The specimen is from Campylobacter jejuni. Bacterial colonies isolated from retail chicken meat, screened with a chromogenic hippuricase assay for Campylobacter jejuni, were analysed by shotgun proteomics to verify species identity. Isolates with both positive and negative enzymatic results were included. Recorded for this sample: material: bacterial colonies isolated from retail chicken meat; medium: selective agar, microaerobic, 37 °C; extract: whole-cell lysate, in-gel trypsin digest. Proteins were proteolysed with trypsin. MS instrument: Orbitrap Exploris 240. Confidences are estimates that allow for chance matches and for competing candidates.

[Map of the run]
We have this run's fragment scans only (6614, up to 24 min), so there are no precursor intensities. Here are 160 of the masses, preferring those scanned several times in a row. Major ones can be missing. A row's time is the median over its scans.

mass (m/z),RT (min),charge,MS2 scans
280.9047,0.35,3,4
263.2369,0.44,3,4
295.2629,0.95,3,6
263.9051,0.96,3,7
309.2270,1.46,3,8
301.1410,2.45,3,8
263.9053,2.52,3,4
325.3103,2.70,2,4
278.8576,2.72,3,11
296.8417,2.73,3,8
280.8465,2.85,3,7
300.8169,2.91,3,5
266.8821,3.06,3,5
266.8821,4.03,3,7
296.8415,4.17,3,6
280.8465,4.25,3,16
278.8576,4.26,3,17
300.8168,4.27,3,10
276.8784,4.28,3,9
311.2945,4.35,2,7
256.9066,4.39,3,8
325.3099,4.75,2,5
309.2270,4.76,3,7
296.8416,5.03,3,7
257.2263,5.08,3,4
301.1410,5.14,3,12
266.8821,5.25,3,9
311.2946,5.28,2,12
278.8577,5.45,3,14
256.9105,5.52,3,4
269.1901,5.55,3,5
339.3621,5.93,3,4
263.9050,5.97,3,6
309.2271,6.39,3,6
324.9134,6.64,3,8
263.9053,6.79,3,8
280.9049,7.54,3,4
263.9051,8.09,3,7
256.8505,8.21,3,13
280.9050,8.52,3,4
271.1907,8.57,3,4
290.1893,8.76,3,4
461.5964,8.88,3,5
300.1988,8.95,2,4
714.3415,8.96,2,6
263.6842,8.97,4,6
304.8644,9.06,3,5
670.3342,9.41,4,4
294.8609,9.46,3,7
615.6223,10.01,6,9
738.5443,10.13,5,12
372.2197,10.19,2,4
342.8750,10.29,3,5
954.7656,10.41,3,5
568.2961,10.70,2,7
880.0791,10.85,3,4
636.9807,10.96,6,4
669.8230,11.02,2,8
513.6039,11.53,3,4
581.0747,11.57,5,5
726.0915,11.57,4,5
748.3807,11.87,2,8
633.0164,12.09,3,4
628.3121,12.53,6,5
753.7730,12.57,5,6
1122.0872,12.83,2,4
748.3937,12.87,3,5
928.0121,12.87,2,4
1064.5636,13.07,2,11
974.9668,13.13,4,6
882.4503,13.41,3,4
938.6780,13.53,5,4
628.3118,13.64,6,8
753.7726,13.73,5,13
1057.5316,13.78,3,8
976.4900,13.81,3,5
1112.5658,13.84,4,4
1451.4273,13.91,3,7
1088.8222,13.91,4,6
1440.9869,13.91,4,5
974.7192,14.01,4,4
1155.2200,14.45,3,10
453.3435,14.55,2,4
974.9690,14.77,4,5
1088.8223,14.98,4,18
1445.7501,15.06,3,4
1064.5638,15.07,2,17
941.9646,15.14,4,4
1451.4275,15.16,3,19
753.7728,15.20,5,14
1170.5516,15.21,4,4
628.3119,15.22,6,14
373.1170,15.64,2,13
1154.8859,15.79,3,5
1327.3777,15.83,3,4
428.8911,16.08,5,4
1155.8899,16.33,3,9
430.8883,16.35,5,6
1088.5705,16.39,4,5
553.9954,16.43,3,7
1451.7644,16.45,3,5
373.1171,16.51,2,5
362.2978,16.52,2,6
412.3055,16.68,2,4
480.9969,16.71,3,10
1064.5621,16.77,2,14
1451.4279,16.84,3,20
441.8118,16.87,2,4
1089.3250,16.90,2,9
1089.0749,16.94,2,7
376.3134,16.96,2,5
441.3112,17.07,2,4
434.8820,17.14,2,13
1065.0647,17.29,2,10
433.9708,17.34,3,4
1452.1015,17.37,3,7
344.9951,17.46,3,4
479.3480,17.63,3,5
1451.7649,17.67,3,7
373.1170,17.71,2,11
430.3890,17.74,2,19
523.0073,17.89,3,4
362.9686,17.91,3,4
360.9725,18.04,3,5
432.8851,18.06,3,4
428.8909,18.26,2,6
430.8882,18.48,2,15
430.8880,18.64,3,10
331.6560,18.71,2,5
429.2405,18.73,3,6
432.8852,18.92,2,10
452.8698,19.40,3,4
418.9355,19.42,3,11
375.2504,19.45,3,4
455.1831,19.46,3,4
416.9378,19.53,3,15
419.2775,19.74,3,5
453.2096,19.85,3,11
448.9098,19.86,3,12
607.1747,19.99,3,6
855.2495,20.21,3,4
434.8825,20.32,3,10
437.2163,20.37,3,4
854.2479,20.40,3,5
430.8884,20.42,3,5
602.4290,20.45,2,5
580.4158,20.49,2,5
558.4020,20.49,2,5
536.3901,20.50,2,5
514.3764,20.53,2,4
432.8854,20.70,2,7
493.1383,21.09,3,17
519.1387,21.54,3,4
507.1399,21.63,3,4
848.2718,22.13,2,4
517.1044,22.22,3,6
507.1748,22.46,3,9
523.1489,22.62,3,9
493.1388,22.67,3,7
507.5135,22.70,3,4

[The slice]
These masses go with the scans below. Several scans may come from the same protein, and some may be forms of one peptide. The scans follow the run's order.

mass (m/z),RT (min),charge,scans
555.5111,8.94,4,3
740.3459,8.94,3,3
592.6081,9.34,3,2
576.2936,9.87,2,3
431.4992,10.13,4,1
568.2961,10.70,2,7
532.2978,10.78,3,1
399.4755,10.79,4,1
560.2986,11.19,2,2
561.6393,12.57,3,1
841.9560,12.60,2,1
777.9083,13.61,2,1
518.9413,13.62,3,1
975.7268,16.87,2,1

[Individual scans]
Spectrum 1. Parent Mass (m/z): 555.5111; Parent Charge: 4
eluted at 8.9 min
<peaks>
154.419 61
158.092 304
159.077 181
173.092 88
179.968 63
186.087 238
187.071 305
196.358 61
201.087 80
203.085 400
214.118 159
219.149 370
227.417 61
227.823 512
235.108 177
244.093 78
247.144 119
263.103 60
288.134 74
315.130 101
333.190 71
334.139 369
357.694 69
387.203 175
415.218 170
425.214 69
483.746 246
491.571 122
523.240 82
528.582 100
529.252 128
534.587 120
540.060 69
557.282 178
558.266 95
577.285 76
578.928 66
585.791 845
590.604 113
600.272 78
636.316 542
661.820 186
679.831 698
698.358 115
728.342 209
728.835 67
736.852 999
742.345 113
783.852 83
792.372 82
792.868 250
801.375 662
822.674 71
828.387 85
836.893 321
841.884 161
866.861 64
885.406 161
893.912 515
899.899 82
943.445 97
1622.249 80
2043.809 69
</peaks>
Best hit: ADFVNAENSTGFHNPREASR
Assignment confidence: 99%
From: nitrite reductase (cytochrome; ammonia-forming) (F2N15_05430, A0A6C7UN35)
Fragment matches: 736.852 -> y13^2, 585.791 -> y10^2, 679.831 -> y12^2, 801.375 -> y14^2, 636.316 -> y11^2, 893.912 -> y16^2, 219.149 -> internal-FV-CO, 334.139 -> b3, 836.893 -> y15^2, 187.071 -> b2, 158.092 -> y1-NH3, 792.868 -> y14-NH3^2, 483.746 -> y8^2, 186.087 -> internal-NA, 728.342 -> y13-NH3^2, 159.077 -> a2, 557.282 -> y9^2, 235.108 -> internal-DF-CO, 415.218 -> y7^2, 885.406 -> y16-NH3^2, 214.118 -> internal-VN, 491.571 -> y13^3, 534.587 -> y14^3, 247.144 -> internal-FV, 698.358 -> y6-NH3, 315.130 -> internal-NAE, 943.445 -> y17^2, 558.266 -> y15^3, 173.092 -> internal-AE-CO, 828.387 -> y15-NH3^2, 792.372 -> y14-H2O^2, 201.087 -> internal-AE, 244.093 -> internal-EN, 600.272 -> b6-H2O, 333.190 -> y3, 263.103 -> internal-DF

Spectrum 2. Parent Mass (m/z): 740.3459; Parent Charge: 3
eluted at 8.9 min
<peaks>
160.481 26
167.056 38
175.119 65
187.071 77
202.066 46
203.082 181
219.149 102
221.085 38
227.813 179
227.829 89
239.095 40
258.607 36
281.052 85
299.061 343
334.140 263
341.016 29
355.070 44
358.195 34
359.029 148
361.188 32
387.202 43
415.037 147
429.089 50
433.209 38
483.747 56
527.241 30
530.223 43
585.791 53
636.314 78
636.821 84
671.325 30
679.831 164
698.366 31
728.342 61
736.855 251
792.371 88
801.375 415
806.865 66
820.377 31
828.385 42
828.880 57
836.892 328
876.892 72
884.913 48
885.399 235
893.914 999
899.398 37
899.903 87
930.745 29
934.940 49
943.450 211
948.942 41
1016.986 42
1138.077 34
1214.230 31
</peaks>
Same neutral mass as scan 1, in a different charge state and at about the same time. Shared peaks include scan 1's y10^2, y11^2, y12^2, y13^2, y14^2, y15^2, y16^2 and y17^2.
Best hit: ADFVNAENSTGFHNPREASR
Assignment confidence: 99%
From: nitrite reductase (cytochrome; ammonia-forming) (F2N15_05430, A0A6C7UN35)
Fragment matches: 893.914 -> y16^2, 801.375 -> y14^2, 836.892 -> y15^2, 334.140 -> b3, 736.855 -> y13^2, 885.399 -> y16-NH3^2, 943.450 -> y17^2, 679.831 -> y12^2, 792.371 -> y14-H2O^2, 636.821 -> y11^2 13C, 636.314 -> y11^2, 187.071 -> b2, 175.119 -> y1, 728.342 -> y13-NH3^2, 828.880 -> y15-NH3^2 13C, 483.747 -> y8^2, 585.791 -> y10^2, 934.940 -> y17-NH3^2, 884.913 -> y16-H2O^2, 530.223 -> b5-NH3, 828.385 -> y15-NH3^2, 1016.986 -> y18^2, 433.209 -> b4, 358.195 -> y6^2, 361.188 -> internal-FVN, 671.325 -> y12-NH3^2

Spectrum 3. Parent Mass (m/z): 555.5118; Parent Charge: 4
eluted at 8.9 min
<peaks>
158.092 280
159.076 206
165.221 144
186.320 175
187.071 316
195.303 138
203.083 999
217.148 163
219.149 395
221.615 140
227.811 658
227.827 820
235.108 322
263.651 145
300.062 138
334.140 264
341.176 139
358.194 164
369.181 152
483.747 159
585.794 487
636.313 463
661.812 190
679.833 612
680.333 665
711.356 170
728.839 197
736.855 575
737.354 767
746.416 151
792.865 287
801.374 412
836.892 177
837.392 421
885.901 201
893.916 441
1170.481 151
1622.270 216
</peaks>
The same neutral mass as scan 2, at another charge and at about the same time. Shared peaks include scan 2's y8^2, y10^2, y11^2, y12^2, y13^2, y14^2, y15^2 and y16^2.
Best hit: ADFVNAENSTGFHNPREASR
Assignment confidence: 99%
From: nitrite reductase (cytochrome; ammonia-forming) (F2N15_05430, A0A6C7UN35)
Fragment matches: 737.354 -> y13^2 13C, 680.333 -> y12^2 13C, 679.833 -> y12^2, 736.855 -> y13^2, 585.794 -> y10^2, 636.313 -> y11^2, 893.916 -> y16^2, 801.374 -> y14^2, 187.071 -> b2, 792.865 -> y14-NH3^2, 158.092 -> y1-NH3, 334.140 -> b3, 159.076 -> a2, 836.892 -> y15^2, 358.194 -> y6^2, 483.747 -> y8^2

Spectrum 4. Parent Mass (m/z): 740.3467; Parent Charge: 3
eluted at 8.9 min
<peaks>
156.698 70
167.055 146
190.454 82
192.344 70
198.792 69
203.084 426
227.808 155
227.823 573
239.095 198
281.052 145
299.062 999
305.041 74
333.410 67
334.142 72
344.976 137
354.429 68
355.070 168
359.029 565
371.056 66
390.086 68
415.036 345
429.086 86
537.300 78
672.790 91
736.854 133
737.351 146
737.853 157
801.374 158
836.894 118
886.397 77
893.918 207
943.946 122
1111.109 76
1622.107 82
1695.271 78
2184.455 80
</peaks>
The same neutral mass as scan 3, in a different charge state and at about the same time. Recurring here: scan 3's b3, y13^2, y14^2, y15^2 and y16^2.
Best hit: ADFVNAENSTGFHNPREASR
Assignment confidence: 90%
From: nitrite reductase (cytochrome; ammonia-forming) (F2N15_05430, A0A6C7UN35)
Fragment matches: 893.918 -> y16^2, 801.374 -> y14^2, 737.853 -> y13^2 13C2, 737.351 -> y13^2 13C, 736.854 -> y13^2, 836.894 -> y15^2, 334.142 -> b3

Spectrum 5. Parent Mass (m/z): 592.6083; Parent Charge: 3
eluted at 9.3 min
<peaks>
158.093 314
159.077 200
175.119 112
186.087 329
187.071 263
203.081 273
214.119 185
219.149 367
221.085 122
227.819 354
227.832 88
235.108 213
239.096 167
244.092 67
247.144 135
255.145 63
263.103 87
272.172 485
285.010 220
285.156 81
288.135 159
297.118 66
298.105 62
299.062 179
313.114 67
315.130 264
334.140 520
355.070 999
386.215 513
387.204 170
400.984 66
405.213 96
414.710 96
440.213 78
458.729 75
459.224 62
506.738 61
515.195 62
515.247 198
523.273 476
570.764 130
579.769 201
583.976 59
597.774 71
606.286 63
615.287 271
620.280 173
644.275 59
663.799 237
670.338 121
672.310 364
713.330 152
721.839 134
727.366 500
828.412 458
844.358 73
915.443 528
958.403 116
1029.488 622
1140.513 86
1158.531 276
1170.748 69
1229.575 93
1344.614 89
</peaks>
Compared with scan 1, this peptide measures about 443.21 Da lighter. Shared peaks include that scan's b2 and b3. Moved by the same mass, divided by the ion's charge: that scan's y11^2 to 414.710 (y7^2 here), y13^2 to 515.247 (y9^2 here), y14^2 to 579.769 (y10^2 here), y15^2 to 615.287 (y11^2 here), y16^2 to 672.310 (y12^2 here).
Best hit: ADFVNAENSTGFHNPR
Assignment confidence: 99%
From: nitrite reductase (cytochrome; ammonia-forming) (F2N15_05430, A0A6C7UN35)
Fragment matches: 1029.488 -> y9, 915.443 -> y8, 334.140 -> b3, 386.215 -> y3, 727.366 -> y6, 272.172 -> y2, 523.273 -> y4, 828.412 -> y7, 219.149 -> internal-FV-CO, 672.310 -> y12^2, 186.087 -> internal-NA, 158.093 -> y1-NH3, 1158.531 -> y10, 615.287 -> y11^2, 315.130 -> internal-NAE, 187.071 -> b2, 663.799 -> y12-NH3^2, 235.108 -> internal-DF-CO, 579.769 -> y10^2, 159.077 -> a2, 515.247 -> y9^2, 214.119 -> internal-VN, 713.330 -> y13-NH3^2, 247.144 -> internal-FV, 721.839 -> y13^2, 570.764 -> y10-H2O^2, 670.338 -> y5, 175.119 -> y1, 414.710 -> y7^2, 1229.575 -> y11, 263.103 -> internal-DF, 1140.513 -> y10-H2O, 285.156 -> internal-VNA, 244.092 -> internal-EN, 297.118 -> internal-NAE-H2O, 606.286 -> y11-H2O^2, 255.145 -> y2-NH3, 506.738 -> y9-NH3^2

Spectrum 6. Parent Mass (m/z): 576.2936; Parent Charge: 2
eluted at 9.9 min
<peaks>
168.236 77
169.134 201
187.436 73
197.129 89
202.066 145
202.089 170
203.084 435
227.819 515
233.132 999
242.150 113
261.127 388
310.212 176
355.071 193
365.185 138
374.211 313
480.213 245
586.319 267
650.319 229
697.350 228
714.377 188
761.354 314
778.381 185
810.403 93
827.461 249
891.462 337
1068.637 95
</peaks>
Best hit: M[Oxidation]LLQAVDM[Oxidation]AK
Assignment confidence: 99%
From: nitrite reductase (cytochrome; ammonia-forming) (F2N15_05430, A0A6C7UN35)
Fragment matches: 233.132 -> a2, 261.127 -> b2, 891.462 -> y8, 761.354 -> y7-NH3, 374.211 -> b3, 586.319 -> y6-CH4SO, 827.461 -> y8-CH4SO, 480.213 -> y4, 650.319 -> y6, 714.377 -> y7-CH4SO, 778.381 -> y7, 310.212 -> b3-CH4SO, 365.185 -> y3, 242.150 -> internal-LQ, 197.129 -> b2-CH4SO

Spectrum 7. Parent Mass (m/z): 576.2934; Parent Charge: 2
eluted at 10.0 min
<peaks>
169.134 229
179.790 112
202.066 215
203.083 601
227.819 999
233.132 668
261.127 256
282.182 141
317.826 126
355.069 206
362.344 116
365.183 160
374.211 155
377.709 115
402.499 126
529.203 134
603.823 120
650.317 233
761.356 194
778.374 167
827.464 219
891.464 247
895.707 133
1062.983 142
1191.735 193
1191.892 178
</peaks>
The same precursor as scan 6 and at about the same time. Shared peaks include that scan's b2, b3, y3, y6, y7 and y8.
Best hit: M[Oxidation]LLQAVDM[Oxidation]AK
Assignment confidence: 90%
From: nitrite reductase (cytochrome; ammonia-forming) (F2N15_05430, A0A6C7UN35)
Fragment matches: 233.132 -> a2, 261.127 -> b2, 891.464 -> y8, 650.317 -> y6, 827.464 -> y8-CH4SO, 761.356 -> y7-NH3, 778.374 -> y7, 365.183 -> y3, 374.211 -> b3

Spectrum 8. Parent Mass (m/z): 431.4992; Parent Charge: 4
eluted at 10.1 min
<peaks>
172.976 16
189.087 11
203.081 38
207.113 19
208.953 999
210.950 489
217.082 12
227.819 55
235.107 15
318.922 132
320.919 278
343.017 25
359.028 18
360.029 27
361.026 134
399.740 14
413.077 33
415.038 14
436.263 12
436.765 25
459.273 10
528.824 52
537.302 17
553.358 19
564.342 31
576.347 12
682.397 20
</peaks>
Best hit: ISEELKEVLELHRK
Assignment confidence: 90%
From: nitrite reductase (cytochrome; ammonia-forming) (F2N15_05430, A0A6C7UN35)
Fragment matches: 682.397 -> y5, 553.358 -> y4, 537.302 -> y13^3, 576.347 -> y9^2

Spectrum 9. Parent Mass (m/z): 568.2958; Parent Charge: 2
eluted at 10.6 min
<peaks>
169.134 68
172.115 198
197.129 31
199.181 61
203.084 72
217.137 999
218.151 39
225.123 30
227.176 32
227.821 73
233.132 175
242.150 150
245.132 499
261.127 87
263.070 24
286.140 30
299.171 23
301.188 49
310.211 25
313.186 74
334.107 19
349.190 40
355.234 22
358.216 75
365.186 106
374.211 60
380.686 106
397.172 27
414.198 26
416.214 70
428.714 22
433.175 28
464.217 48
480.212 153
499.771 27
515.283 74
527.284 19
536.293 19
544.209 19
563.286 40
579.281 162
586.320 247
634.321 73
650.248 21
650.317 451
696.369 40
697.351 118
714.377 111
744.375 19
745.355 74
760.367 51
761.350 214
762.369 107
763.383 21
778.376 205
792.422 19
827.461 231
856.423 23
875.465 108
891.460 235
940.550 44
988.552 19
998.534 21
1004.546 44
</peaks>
Relative to scan 7, the neutral mass is about 16.00 Da lighter. The peaks in common include scan 7's y3, y6, y7 and y8. Moved by the same mass: scan 7's b2 to 245.132, b3 to 358.216.
Best hit: MLLQAVDM[Oxidation]AK
Assignment confidence: 99%
From: nitrite reductase (cytochrome; ammonia-forming) (F2N15_05430, A0A6C7UN35)
Fragment matches: 217.137 -> a2, 245.132 -> b2, 650.317 -> y6, 586.320 -> y6-CH4SO, 891.460 -> y8, 827.461 -> y8-CH4SO, 761.350 -> y7-NH3, 778.376 -> y7, 579.281 -> y5, 480.212 -> y4, 242.150 -> internal-LQ, 714.377 -> y7-CH4SO, 380.686 -> y7-H2O^2, 365.186 -> y3, 358.216 -> b3, 515.283 -> y5-CH4SO, 313.186 -> internal-LQA, 416.214 -> y4-CH4SO, 199.181 -> internal-LL-CO, 760.367 -> y7-H2O, 301.188 -> y3-CH4SO, 1004.546 -> y9, 940.550 -> y9-CH4SO, 218.151 -> y2, 227.176 -> internal-LL, 286.140 -> internal-AVD, 433.175 -> internal-AVDM[Oxidation], 414.198 -> internal-QAVD, 263.070 -> internal-DM[Oxidation], 299.171 -> internal-QAV, 355.234 -> internal-LLQ, 536.293 -> precursor-CH4SO^2, 334.107 -> internal-DM[Oxidation]A

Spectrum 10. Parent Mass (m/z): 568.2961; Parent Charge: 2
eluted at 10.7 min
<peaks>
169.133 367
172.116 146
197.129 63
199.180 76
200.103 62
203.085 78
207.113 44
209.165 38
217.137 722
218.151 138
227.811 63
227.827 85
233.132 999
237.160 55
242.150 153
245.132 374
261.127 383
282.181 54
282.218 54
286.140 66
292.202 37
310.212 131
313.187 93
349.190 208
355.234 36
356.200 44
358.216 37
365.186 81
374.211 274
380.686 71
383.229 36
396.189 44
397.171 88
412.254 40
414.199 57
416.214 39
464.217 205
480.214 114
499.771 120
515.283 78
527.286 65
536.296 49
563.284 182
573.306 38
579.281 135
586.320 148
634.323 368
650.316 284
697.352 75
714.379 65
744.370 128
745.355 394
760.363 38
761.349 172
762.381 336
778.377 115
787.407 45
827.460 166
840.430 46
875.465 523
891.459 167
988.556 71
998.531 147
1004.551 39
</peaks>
Compared with scan 7, the neutral mass is about 15.99 Da lighter. Recurring here: scan 7's b2 and b3. Shifted by that mass: scan 7's y3 to 349.190, y6 to 634.323, y7 to 762.381, y8 to 875.465.
Best hit: M[Oxidation]LLQAVDMAK
Assignment confidence: 99%
From: nitrite reductase (cytochrome; ammonia-forming) (F2N15_05430, A0A6C7UN35)
Fragment matches: 233.132 -> a2, 875.465 -> y8, 745.355 -> y7-NH3, 261.127 -> b2, 634.323 -> y6, 762.381 -> y7, 374.211 -> b3, 349.190 -> y3, 464.217 -> y4, 563.284 -> y5, 242.150 -> internal-LQ, 218.151 -> y2, 310.212 -> b3-CH4SO, 744.370 -> y7-H2O, 313.187 -> internal-LQA, 203.085 -> internal-MA, 988.556 -> y9, 286.140 -> internal-AVD, 197.129 -> b2-CH4SO, 200.103 -> internal-QA, 414.199 -> internal-QAVD, 536.296 -> precursor-CH4SO^2, 787.407 -> b7, 356.200 -> b3-H2O, 412.254 -> internal-LQAV, 573.306 -> b5, 355.234 -> internal-LLQ

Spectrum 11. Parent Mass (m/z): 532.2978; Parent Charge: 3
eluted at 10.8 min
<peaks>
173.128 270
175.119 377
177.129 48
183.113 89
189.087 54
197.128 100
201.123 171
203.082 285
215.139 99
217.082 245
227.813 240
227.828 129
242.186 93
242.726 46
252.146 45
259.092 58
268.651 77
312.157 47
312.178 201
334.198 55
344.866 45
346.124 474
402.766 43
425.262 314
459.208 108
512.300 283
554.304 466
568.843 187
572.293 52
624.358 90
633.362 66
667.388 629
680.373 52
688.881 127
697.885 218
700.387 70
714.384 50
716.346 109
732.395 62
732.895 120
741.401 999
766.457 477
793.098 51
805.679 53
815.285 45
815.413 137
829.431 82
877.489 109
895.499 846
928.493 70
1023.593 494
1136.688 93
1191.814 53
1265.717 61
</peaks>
Relative to scan 8, the neutral mass is about 128.10 Da lighter. Shifted by that mass, divided by the ion's charge: scan 8's y4 to 425.262 (y3 here), y5 to 554.304 (y4 here), y9^2 to 512.300 (y8^2 here).
Best hit: ISEELKEVLELHR
Assignment confidence: 99%
From: nitrite reductase (cytochrome; ammonia-forming) (F2N15_05430, A0A6C7UN35)
Fragment matches: 741.401 -> y12^2, 895.499 -> y7, 667.388 -> y5, 1023.593 -> y8, 766.457 -> y6, 346.124 -> internal-SEE, 554.304 -> y4, 175.119 -> y1, 425.262 -> y3, 512.300 -> y8^2, 173.128 -> a2, 217.082 -> internal-SE, 697.885 -> y11^2, 312.178 -> y2, 568.843 -> y9^2, 201.123 -> b2, 688.881 -> y11-H2O^2, 877.489 -> y7-H2O, 459.208 -> b4, 242.186 -> internal-LK, 1136.688 -> y9, 624.358 -> y10-H2O^2, 183.113 -> b2-H2O, 829.431 -> b7, 268.651 -> y4-H2O^2, 700.387 -> b6, 928.493 -> b8, 633.362 -> y10^2, 732.395 -> y12-H2O^2, 1265.717 -> y10, 259.092 -> internal-EE, 334.198 -> y5^2, 189.087 -> internal-SE-CO, 572.293 -> b5, 312.157 -> b3-H2O

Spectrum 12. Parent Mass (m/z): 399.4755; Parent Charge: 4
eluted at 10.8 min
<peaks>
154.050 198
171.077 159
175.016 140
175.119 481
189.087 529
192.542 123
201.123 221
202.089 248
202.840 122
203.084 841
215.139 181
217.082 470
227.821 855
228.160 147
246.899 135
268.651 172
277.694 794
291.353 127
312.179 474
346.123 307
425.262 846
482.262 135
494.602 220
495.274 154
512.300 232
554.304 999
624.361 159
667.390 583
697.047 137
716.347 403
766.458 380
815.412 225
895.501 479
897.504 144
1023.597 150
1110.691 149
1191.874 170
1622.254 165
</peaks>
Same neutral mass as scan 11, at another charge and at about the same time. Recurring here: that scan's y2, y3, y4, y5, y6, y7, y8 and y8^2.
Best hit: ISEELKEVLELHR
Assignment confidence: 99%
From: nitrite reductase (cytochrome; ammonia-forming) (F2N15_05430, A0A6C7UN35)
Fragment matches: 554.304 -> y4, 425.262 -> y3, 667.390 -> y5, 189.087 -> internal-SE-CO, 175.119 -> y1, 895.501 -> y7, 312.179 -> y2, 217.082 -> internal-SE, 766.458 -> y6, 346.123 -> internal-SEE, 512.300 -> y8^2, 201.123 -> b2, 494.602 -> y12^3, 268.651 -> y4-H2O^2, 624.361 -> y10-H2O^2, 1023.597 -> y8

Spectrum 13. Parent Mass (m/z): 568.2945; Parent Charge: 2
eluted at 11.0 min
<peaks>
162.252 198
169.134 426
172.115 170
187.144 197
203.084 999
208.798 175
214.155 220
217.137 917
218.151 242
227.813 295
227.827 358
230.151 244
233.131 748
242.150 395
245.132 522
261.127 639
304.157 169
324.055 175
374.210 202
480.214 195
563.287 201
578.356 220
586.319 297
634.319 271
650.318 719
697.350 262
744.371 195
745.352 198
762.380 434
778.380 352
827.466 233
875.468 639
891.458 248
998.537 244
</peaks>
The same precursor as scan 10 and at about the same time. The peaks in common include scan 10's b2, b3, y2, y5, y6, y7 and y8.
Best hit: M[Oxidation]LLQAVDMAK
Assignment confidence: 99%
From: nitrite reductase (cytochrome; ammonia-forming) (F2N15_05430, A0A6C7UN35)
Fragment matches: 233.131 -> a2, 261.127 -> b2, 875.468 -> y8, 762.380 -> y7, 634.319 -> y6, 218.151 -> y2, 374.210 -> b3, 563.287 -> y5, 745.352 -> y7-NH3, 744.371 -> y7-H2O

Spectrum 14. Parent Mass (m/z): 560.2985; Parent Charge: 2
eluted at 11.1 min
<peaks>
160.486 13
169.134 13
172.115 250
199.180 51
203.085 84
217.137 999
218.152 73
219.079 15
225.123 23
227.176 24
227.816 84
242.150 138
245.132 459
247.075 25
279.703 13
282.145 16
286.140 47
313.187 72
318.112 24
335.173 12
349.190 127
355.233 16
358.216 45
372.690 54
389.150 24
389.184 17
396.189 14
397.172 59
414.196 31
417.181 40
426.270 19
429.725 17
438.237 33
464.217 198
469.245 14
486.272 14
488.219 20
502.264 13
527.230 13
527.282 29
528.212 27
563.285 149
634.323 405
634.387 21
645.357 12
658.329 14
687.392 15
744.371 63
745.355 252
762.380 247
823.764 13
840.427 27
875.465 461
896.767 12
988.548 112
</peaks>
Against scan 13, the neutral mass is about 15.99 Da lighter. Shared peaks include that scan's y2, y5, y6, y7 and y8. Shifted by that mass: that scan's b2 to 245.132, b3 to 358.216.
Best hit: MLLQAVDMAK
Assignment confidence: 99%
From: nitrite reductase (cytochrome; ammonia-forming) (F2N15_05430, A0A6C7UN35)
Fragment matches: 217.137 -> a2, 875.465 -> y8, 245.132 -> b2, 634.323 -> y6, 745.355 -> y7-NH3, 762.380 -> y7, 464.217 -> y4, 563.285 -> y5, 242.150 -> internal-LQ, 349.190 -> y3, 988.548 -> y9, 203.085 -> internal-MA, 218.152 -> y2, 313.187 -> internal-LQA, 744.371 -> y7-H2O, 372.690 -> y7-H2O^2, 199.180 -> internal-LL-CO, 286.140 -> internal-AVD, 358.216 -> b3, 417.181 -> internal-AVDM, 438.237 -> y8^2, 414.196 -> internal-QAVD, 247.075 -> internal-DM, 227.176 -> internal-LL, 318.112 -> internal-DMA, 426.270 -> internal-LLQA, 429.725 -> y8-NH3^2, 282.145 -> y5^2, 355.233 -> internal-LLQ, 219.079 -> internal-DM-CO, 469.245 -> b4-NH3, 486.272 -> b4

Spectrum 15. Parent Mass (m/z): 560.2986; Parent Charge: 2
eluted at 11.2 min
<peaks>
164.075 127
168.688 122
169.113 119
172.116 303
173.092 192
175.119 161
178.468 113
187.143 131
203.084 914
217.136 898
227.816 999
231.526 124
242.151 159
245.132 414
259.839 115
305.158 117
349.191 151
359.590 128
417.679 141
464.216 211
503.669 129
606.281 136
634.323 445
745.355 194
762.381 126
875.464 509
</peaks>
The same precursor as scan 14 and at about the same time. Recurring here: scan 14's b2, y3, y4, y6, y7 and y8.
Best hit: MLLQAVDMAK
Assignment confidence: 99%
From: nitrite reductase (cytochrome; ammonia-forming) (F2N15_05430, A0A6C7UN35)
Fragment matches: 203.084 -> internal-MA, 217.136 -> a2, 875.464 -> y8, 634.323 -> y6, 245.132 -> b2, 464.216 -> y4, 745.355 -> y7-NH3, 242.151 -> internal-LQ, 349.191 -> y3, 762.381 -> y7

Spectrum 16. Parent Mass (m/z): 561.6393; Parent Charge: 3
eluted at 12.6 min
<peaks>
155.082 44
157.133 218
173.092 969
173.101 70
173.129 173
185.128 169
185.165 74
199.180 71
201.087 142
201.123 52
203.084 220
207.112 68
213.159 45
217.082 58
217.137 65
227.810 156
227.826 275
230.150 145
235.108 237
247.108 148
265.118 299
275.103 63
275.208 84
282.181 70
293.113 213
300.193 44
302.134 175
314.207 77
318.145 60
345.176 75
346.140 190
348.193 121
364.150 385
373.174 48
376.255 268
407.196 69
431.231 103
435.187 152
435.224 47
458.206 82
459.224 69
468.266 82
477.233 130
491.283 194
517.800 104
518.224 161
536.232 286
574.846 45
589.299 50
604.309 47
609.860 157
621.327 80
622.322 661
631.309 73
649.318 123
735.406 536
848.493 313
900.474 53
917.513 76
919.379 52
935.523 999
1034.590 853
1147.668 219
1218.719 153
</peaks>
Best hit: TAEYAIVSLIMDTKK
Assignment confidence: 99%
From: nitrite reductase (cytochrome; ammonia-forming) (F2N15_05430, A0A6C7UN35)
Fragment matches: 935.523 -> y8, 173.092 -> b2, 1034.590 -> y9, 622.322 -> y5, 735.406 -> y6, 364.150 -> internal-AEY, 848.493 -> y7, 265.118 -> internal-EY-CO, 536.232 -> b5, 376.255 -> y3, 235.108 -> internal-YA, 1147.668 -> y10, 157.133 -> internal-AI-CO, 293.113 -> internal-EY, 491.283 -> y4, 346.140 -> internal-AEY-H2O, 302.134 -> b3, 173.129 -> internal-SL-CO, 185.128 -> internal-AI, 518.224 -> b5-H2O, 609.860 -> y11^2, 1218.719 -> y11, 435.187 -> internal-AEYA, 230.150 -> internal-TK, 201.087 -> internal-AE, 477.233 -> internal-EYAI, 649.318 -> b6, 348.193 -> internal-YAI, 517.800 -> y9^2, 275.208 -> y2, 468.266 -> y8^2, 621.327 -> a6, 314.207 -> internal-SLI, 917.513 -> y8-H2O, 345.176 -> internal-DTK, 185.165 -> internal-IV-CO, 631.309 -> b6-H2O, 282.181 -> internal-IVS-H2O, 207.112 -> internal-YA-CO, 275.103 -> internal-EY-H2O, 217.082 -> internal-DT, 201.123 -> internal-SL, 604.309 -> y5-H2O, 213.159 -> internal-IV, 300.193 -> internal-IVS, 155.082 -> b2-H2O

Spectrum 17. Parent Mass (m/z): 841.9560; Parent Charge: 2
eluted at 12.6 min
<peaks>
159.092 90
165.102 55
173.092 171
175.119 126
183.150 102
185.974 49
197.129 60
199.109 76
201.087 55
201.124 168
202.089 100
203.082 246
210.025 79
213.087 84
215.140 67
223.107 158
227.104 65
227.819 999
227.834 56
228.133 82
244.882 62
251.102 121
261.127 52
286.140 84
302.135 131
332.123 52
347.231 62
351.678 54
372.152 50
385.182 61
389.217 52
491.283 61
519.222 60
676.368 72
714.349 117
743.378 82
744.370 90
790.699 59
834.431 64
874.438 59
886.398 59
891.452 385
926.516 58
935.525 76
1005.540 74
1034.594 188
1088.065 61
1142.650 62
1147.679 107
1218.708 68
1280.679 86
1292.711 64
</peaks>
The same neutral mass as scan 16, in a different charge state and at about the same time. Shared peaks include scan 16's b2, b3, y4, y8, y9, y10 and y11.
Best hit: TAEYAIVSLIMDTKK
Assignment confidence: 90%
From: nitrite reductase (cytochrome; ammonia-forming) (F2N15_05430, A0A6C7UN35)
Fragment matches: 1034.594 -> y9, 173.092 -> b2, 302.135 -> b3, 1147.679 -> y10, 935.525 -> y8, 1218.708 -> y11, 491.283 -> y4

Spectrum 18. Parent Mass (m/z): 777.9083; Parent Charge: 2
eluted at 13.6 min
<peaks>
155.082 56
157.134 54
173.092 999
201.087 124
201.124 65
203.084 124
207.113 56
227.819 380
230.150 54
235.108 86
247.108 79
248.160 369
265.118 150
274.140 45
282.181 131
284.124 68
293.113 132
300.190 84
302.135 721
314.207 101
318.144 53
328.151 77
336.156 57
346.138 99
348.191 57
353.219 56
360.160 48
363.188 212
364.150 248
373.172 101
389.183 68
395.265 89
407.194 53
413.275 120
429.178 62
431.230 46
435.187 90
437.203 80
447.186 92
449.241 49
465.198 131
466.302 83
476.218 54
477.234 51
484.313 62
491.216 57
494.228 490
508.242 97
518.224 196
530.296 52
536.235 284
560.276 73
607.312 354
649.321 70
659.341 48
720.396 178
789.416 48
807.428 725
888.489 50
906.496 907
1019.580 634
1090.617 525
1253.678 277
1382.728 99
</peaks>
Compared with scan 16, this peptide measures about 128.09 Da lighter. Shared peaks include that scan's b2, b3, b5 and b6. Shifted by that mass: scan 16's y3 to 248.160 (y2 here), y4 to 363.188 (y3 here), y5 to 494.228 (y4 here), y6 to 607.312 (y5 here), y7 to 720.396 (y6 here).
Best hit: TAEYAIVSLIMDTK
Assignment confidence: 99%
From: nitrite reductase (cytochrome; ammonia-forming) (F2N15_05430, A0A6C7UN35)
Fragment matches: 173.092 -> b2, 906.496 -> y8, 807.428 -> y7, 302.135 -> b3, 1019.580 -> y9, 1090.617 -> y10, 494.228 -> y4, 248.160 -> y2, 607.312 -> y5, 536.235 -> b5, 1253.678 -> y11, 364.150 -> internal-AEY, 363.188 -> y3, 518.224 -> b5-H2O, 720.396 -> y6, 265.118 -> internal-EY-CO, 293.113 -> internal-EY, 465.198 -> b4, 282.181 -> internal-IVS-H2O, 201.087 -> internal-AE, 413.275 -> internal-IVSL, 314.207 -> internal-SLI, 346.138 -> internal-AEY-H2O, 1382.728 -> y12, 508.242 -> a5, 447.186 -> b4-H2O, 435.187 -> internal-AEYA, 235.108 -> internal-YA, 300.190 -> internal-IVS, 437.203 -> a4, 649.321 -> b6, 284.124 -> b3-H2O, 201.124 -> internal-SL, 348.191 -> internal-YAI, 207.113 -> internal-YA-CO, 155.082 -> b2-H2O, 230.150 -> y2-H2O, 476.218 -> y4-H2O, 477.234 -> internal-EYAI, 888.489 -> y8-H2O, 789.416 -> y7-H2O, 360.160 -> internal-IMD, 274.140 -> a3

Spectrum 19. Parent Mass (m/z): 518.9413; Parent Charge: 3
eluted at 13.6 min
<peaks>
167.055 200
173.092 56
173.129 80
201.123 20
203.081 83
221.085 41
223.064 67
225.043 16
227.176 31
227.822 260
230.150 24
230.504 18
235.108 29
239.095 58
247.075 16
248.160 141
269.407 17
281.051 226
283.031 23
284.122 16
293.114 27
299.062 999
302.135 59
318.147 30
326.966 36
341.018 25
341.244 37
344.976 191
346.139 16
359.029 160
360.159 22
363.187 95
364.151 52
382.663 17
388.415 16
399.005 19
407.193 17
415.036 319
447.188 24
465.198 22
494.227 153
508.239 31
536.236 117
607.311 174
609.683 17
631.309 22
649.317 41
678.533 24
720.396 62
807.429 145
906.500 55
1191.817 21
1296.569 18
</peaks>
Same neutral mass as scan 18, at another charge and at about the same time. Shared peaks include scan 18's b6, y2, y3, y4, y5, y6, y7 and y8.
Best hit: TAEYAIVSLIMDTK
Assignment confidence: 99%
From: nitrite reductase (cytochrome; ammonia-forming) (F2N15_05430, A0A6C7UN35)
Fragment matches: 607.311 -> y5, 494.227 -> y4, 807.429 -> y7, 248.160 -> y2, 536.236 -> b5, 363.187 -> y3, 720.396 -> y6, 302.135 -> b3, 173.092 -> b2, 906.500 -> y8, 364.151 -> internal-AEY, 649.317 -> b6, 508.239 -> a5, 230.150 -> y2-H2O, 447.188 -> b4-H2O, 465.198 -> b4, 360.159 -> internal-IMD, 631.309 -> b6-H2O, 284.122 -> b3-H2O, 346.139 -> internal-AEY-H2O

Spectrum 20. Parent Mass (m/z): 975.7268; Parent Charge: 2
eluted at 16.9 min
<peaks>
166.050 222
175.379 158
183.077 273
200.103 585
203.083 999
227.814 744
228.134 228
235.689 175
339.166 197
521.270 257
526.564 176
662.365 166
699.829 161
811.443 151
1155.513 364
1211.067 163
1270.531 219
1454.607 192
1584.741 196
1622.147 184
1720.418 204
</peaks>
Best hit: not identified

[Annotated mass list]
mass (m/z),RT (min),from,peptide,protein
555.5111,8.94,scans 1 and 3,ADFVNAENSTGFHNPREASR,nitrite reductase (cytochrome; ammonia-forming) (A0A6C7UN35)
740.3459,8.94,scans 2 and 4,ADFVNAENSTGFHNPREASR,nitrite reductase (cytochrome; ammonia-forming) (A0A6C7UN35)
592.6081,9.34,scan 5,ADFVNAENSTGFHNPR,nitrite reductase (cytochrome; ammonia-forming) (A0A6C7UN35)
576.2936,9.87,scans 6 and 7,M[Oxidation]LLQAVDM[Oxidation]AK,nitrite reductase (cytochrome; ammonia-forming) (A0A6C7UN35)
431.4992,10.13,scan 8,ISEELKEVLELHRK,nitrite reductase (cytochrome; ammonia-forming) (A0A6C7UN35)
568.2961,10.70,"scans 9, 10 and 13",M[Oxidation]LLQAVDMAK,nitrite reductase (cytochrome; ammonia-forming) (A0A6C7UN35)
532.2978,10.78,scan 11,ISEELKEVLELHR,nitrite reductase (cytochrome; ammonia-forming) (A0A6C7UN35)
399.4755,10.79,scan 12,ISEELKEVLELHR,nitrite reductase (cytochrome; ammonia-forming) (A0A6C7UN35)
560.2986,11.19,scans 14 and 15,MLLQAVDMAK,nitrite reductase (cytochrome; ammonia-forming) (A0A6C7UN35)
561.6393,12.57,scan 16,TAEYAIVSLIMDTKK,nitrite reductase (cytochrome; ammonia-forming) (A0A6C7UN35)
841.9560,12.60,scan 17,TAEYAIVSLIMDTKK,nitrite reductase (cytochrome; ammonia-forming) (A0A6C7UN35)
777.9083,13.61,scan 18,TAEYAIVSLIMDTK,nitrite reductase (cytochrome; ammonia-forming) (A0A6C7UN35)
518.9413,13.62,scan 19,TAEYAIVSLIMDTK,nitrite reductase (cytochrome; ammonia-forming) (A0A6C7UN35)
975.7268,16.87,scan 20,not assigned,-

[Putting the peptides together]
- Scans 1, 2, 3, 4, 5, 6, 7, 8, 9, 10, 11, 12, 13, 14, 15, 16, 17, 18 and 19: 7 peptides of nitrite reductase (cytochrome; ammonia-forming) (F2N15_05430, A0A6C7UN35). These scans cover residues 443-457, 479-492 and 497-526 of its 610 residues.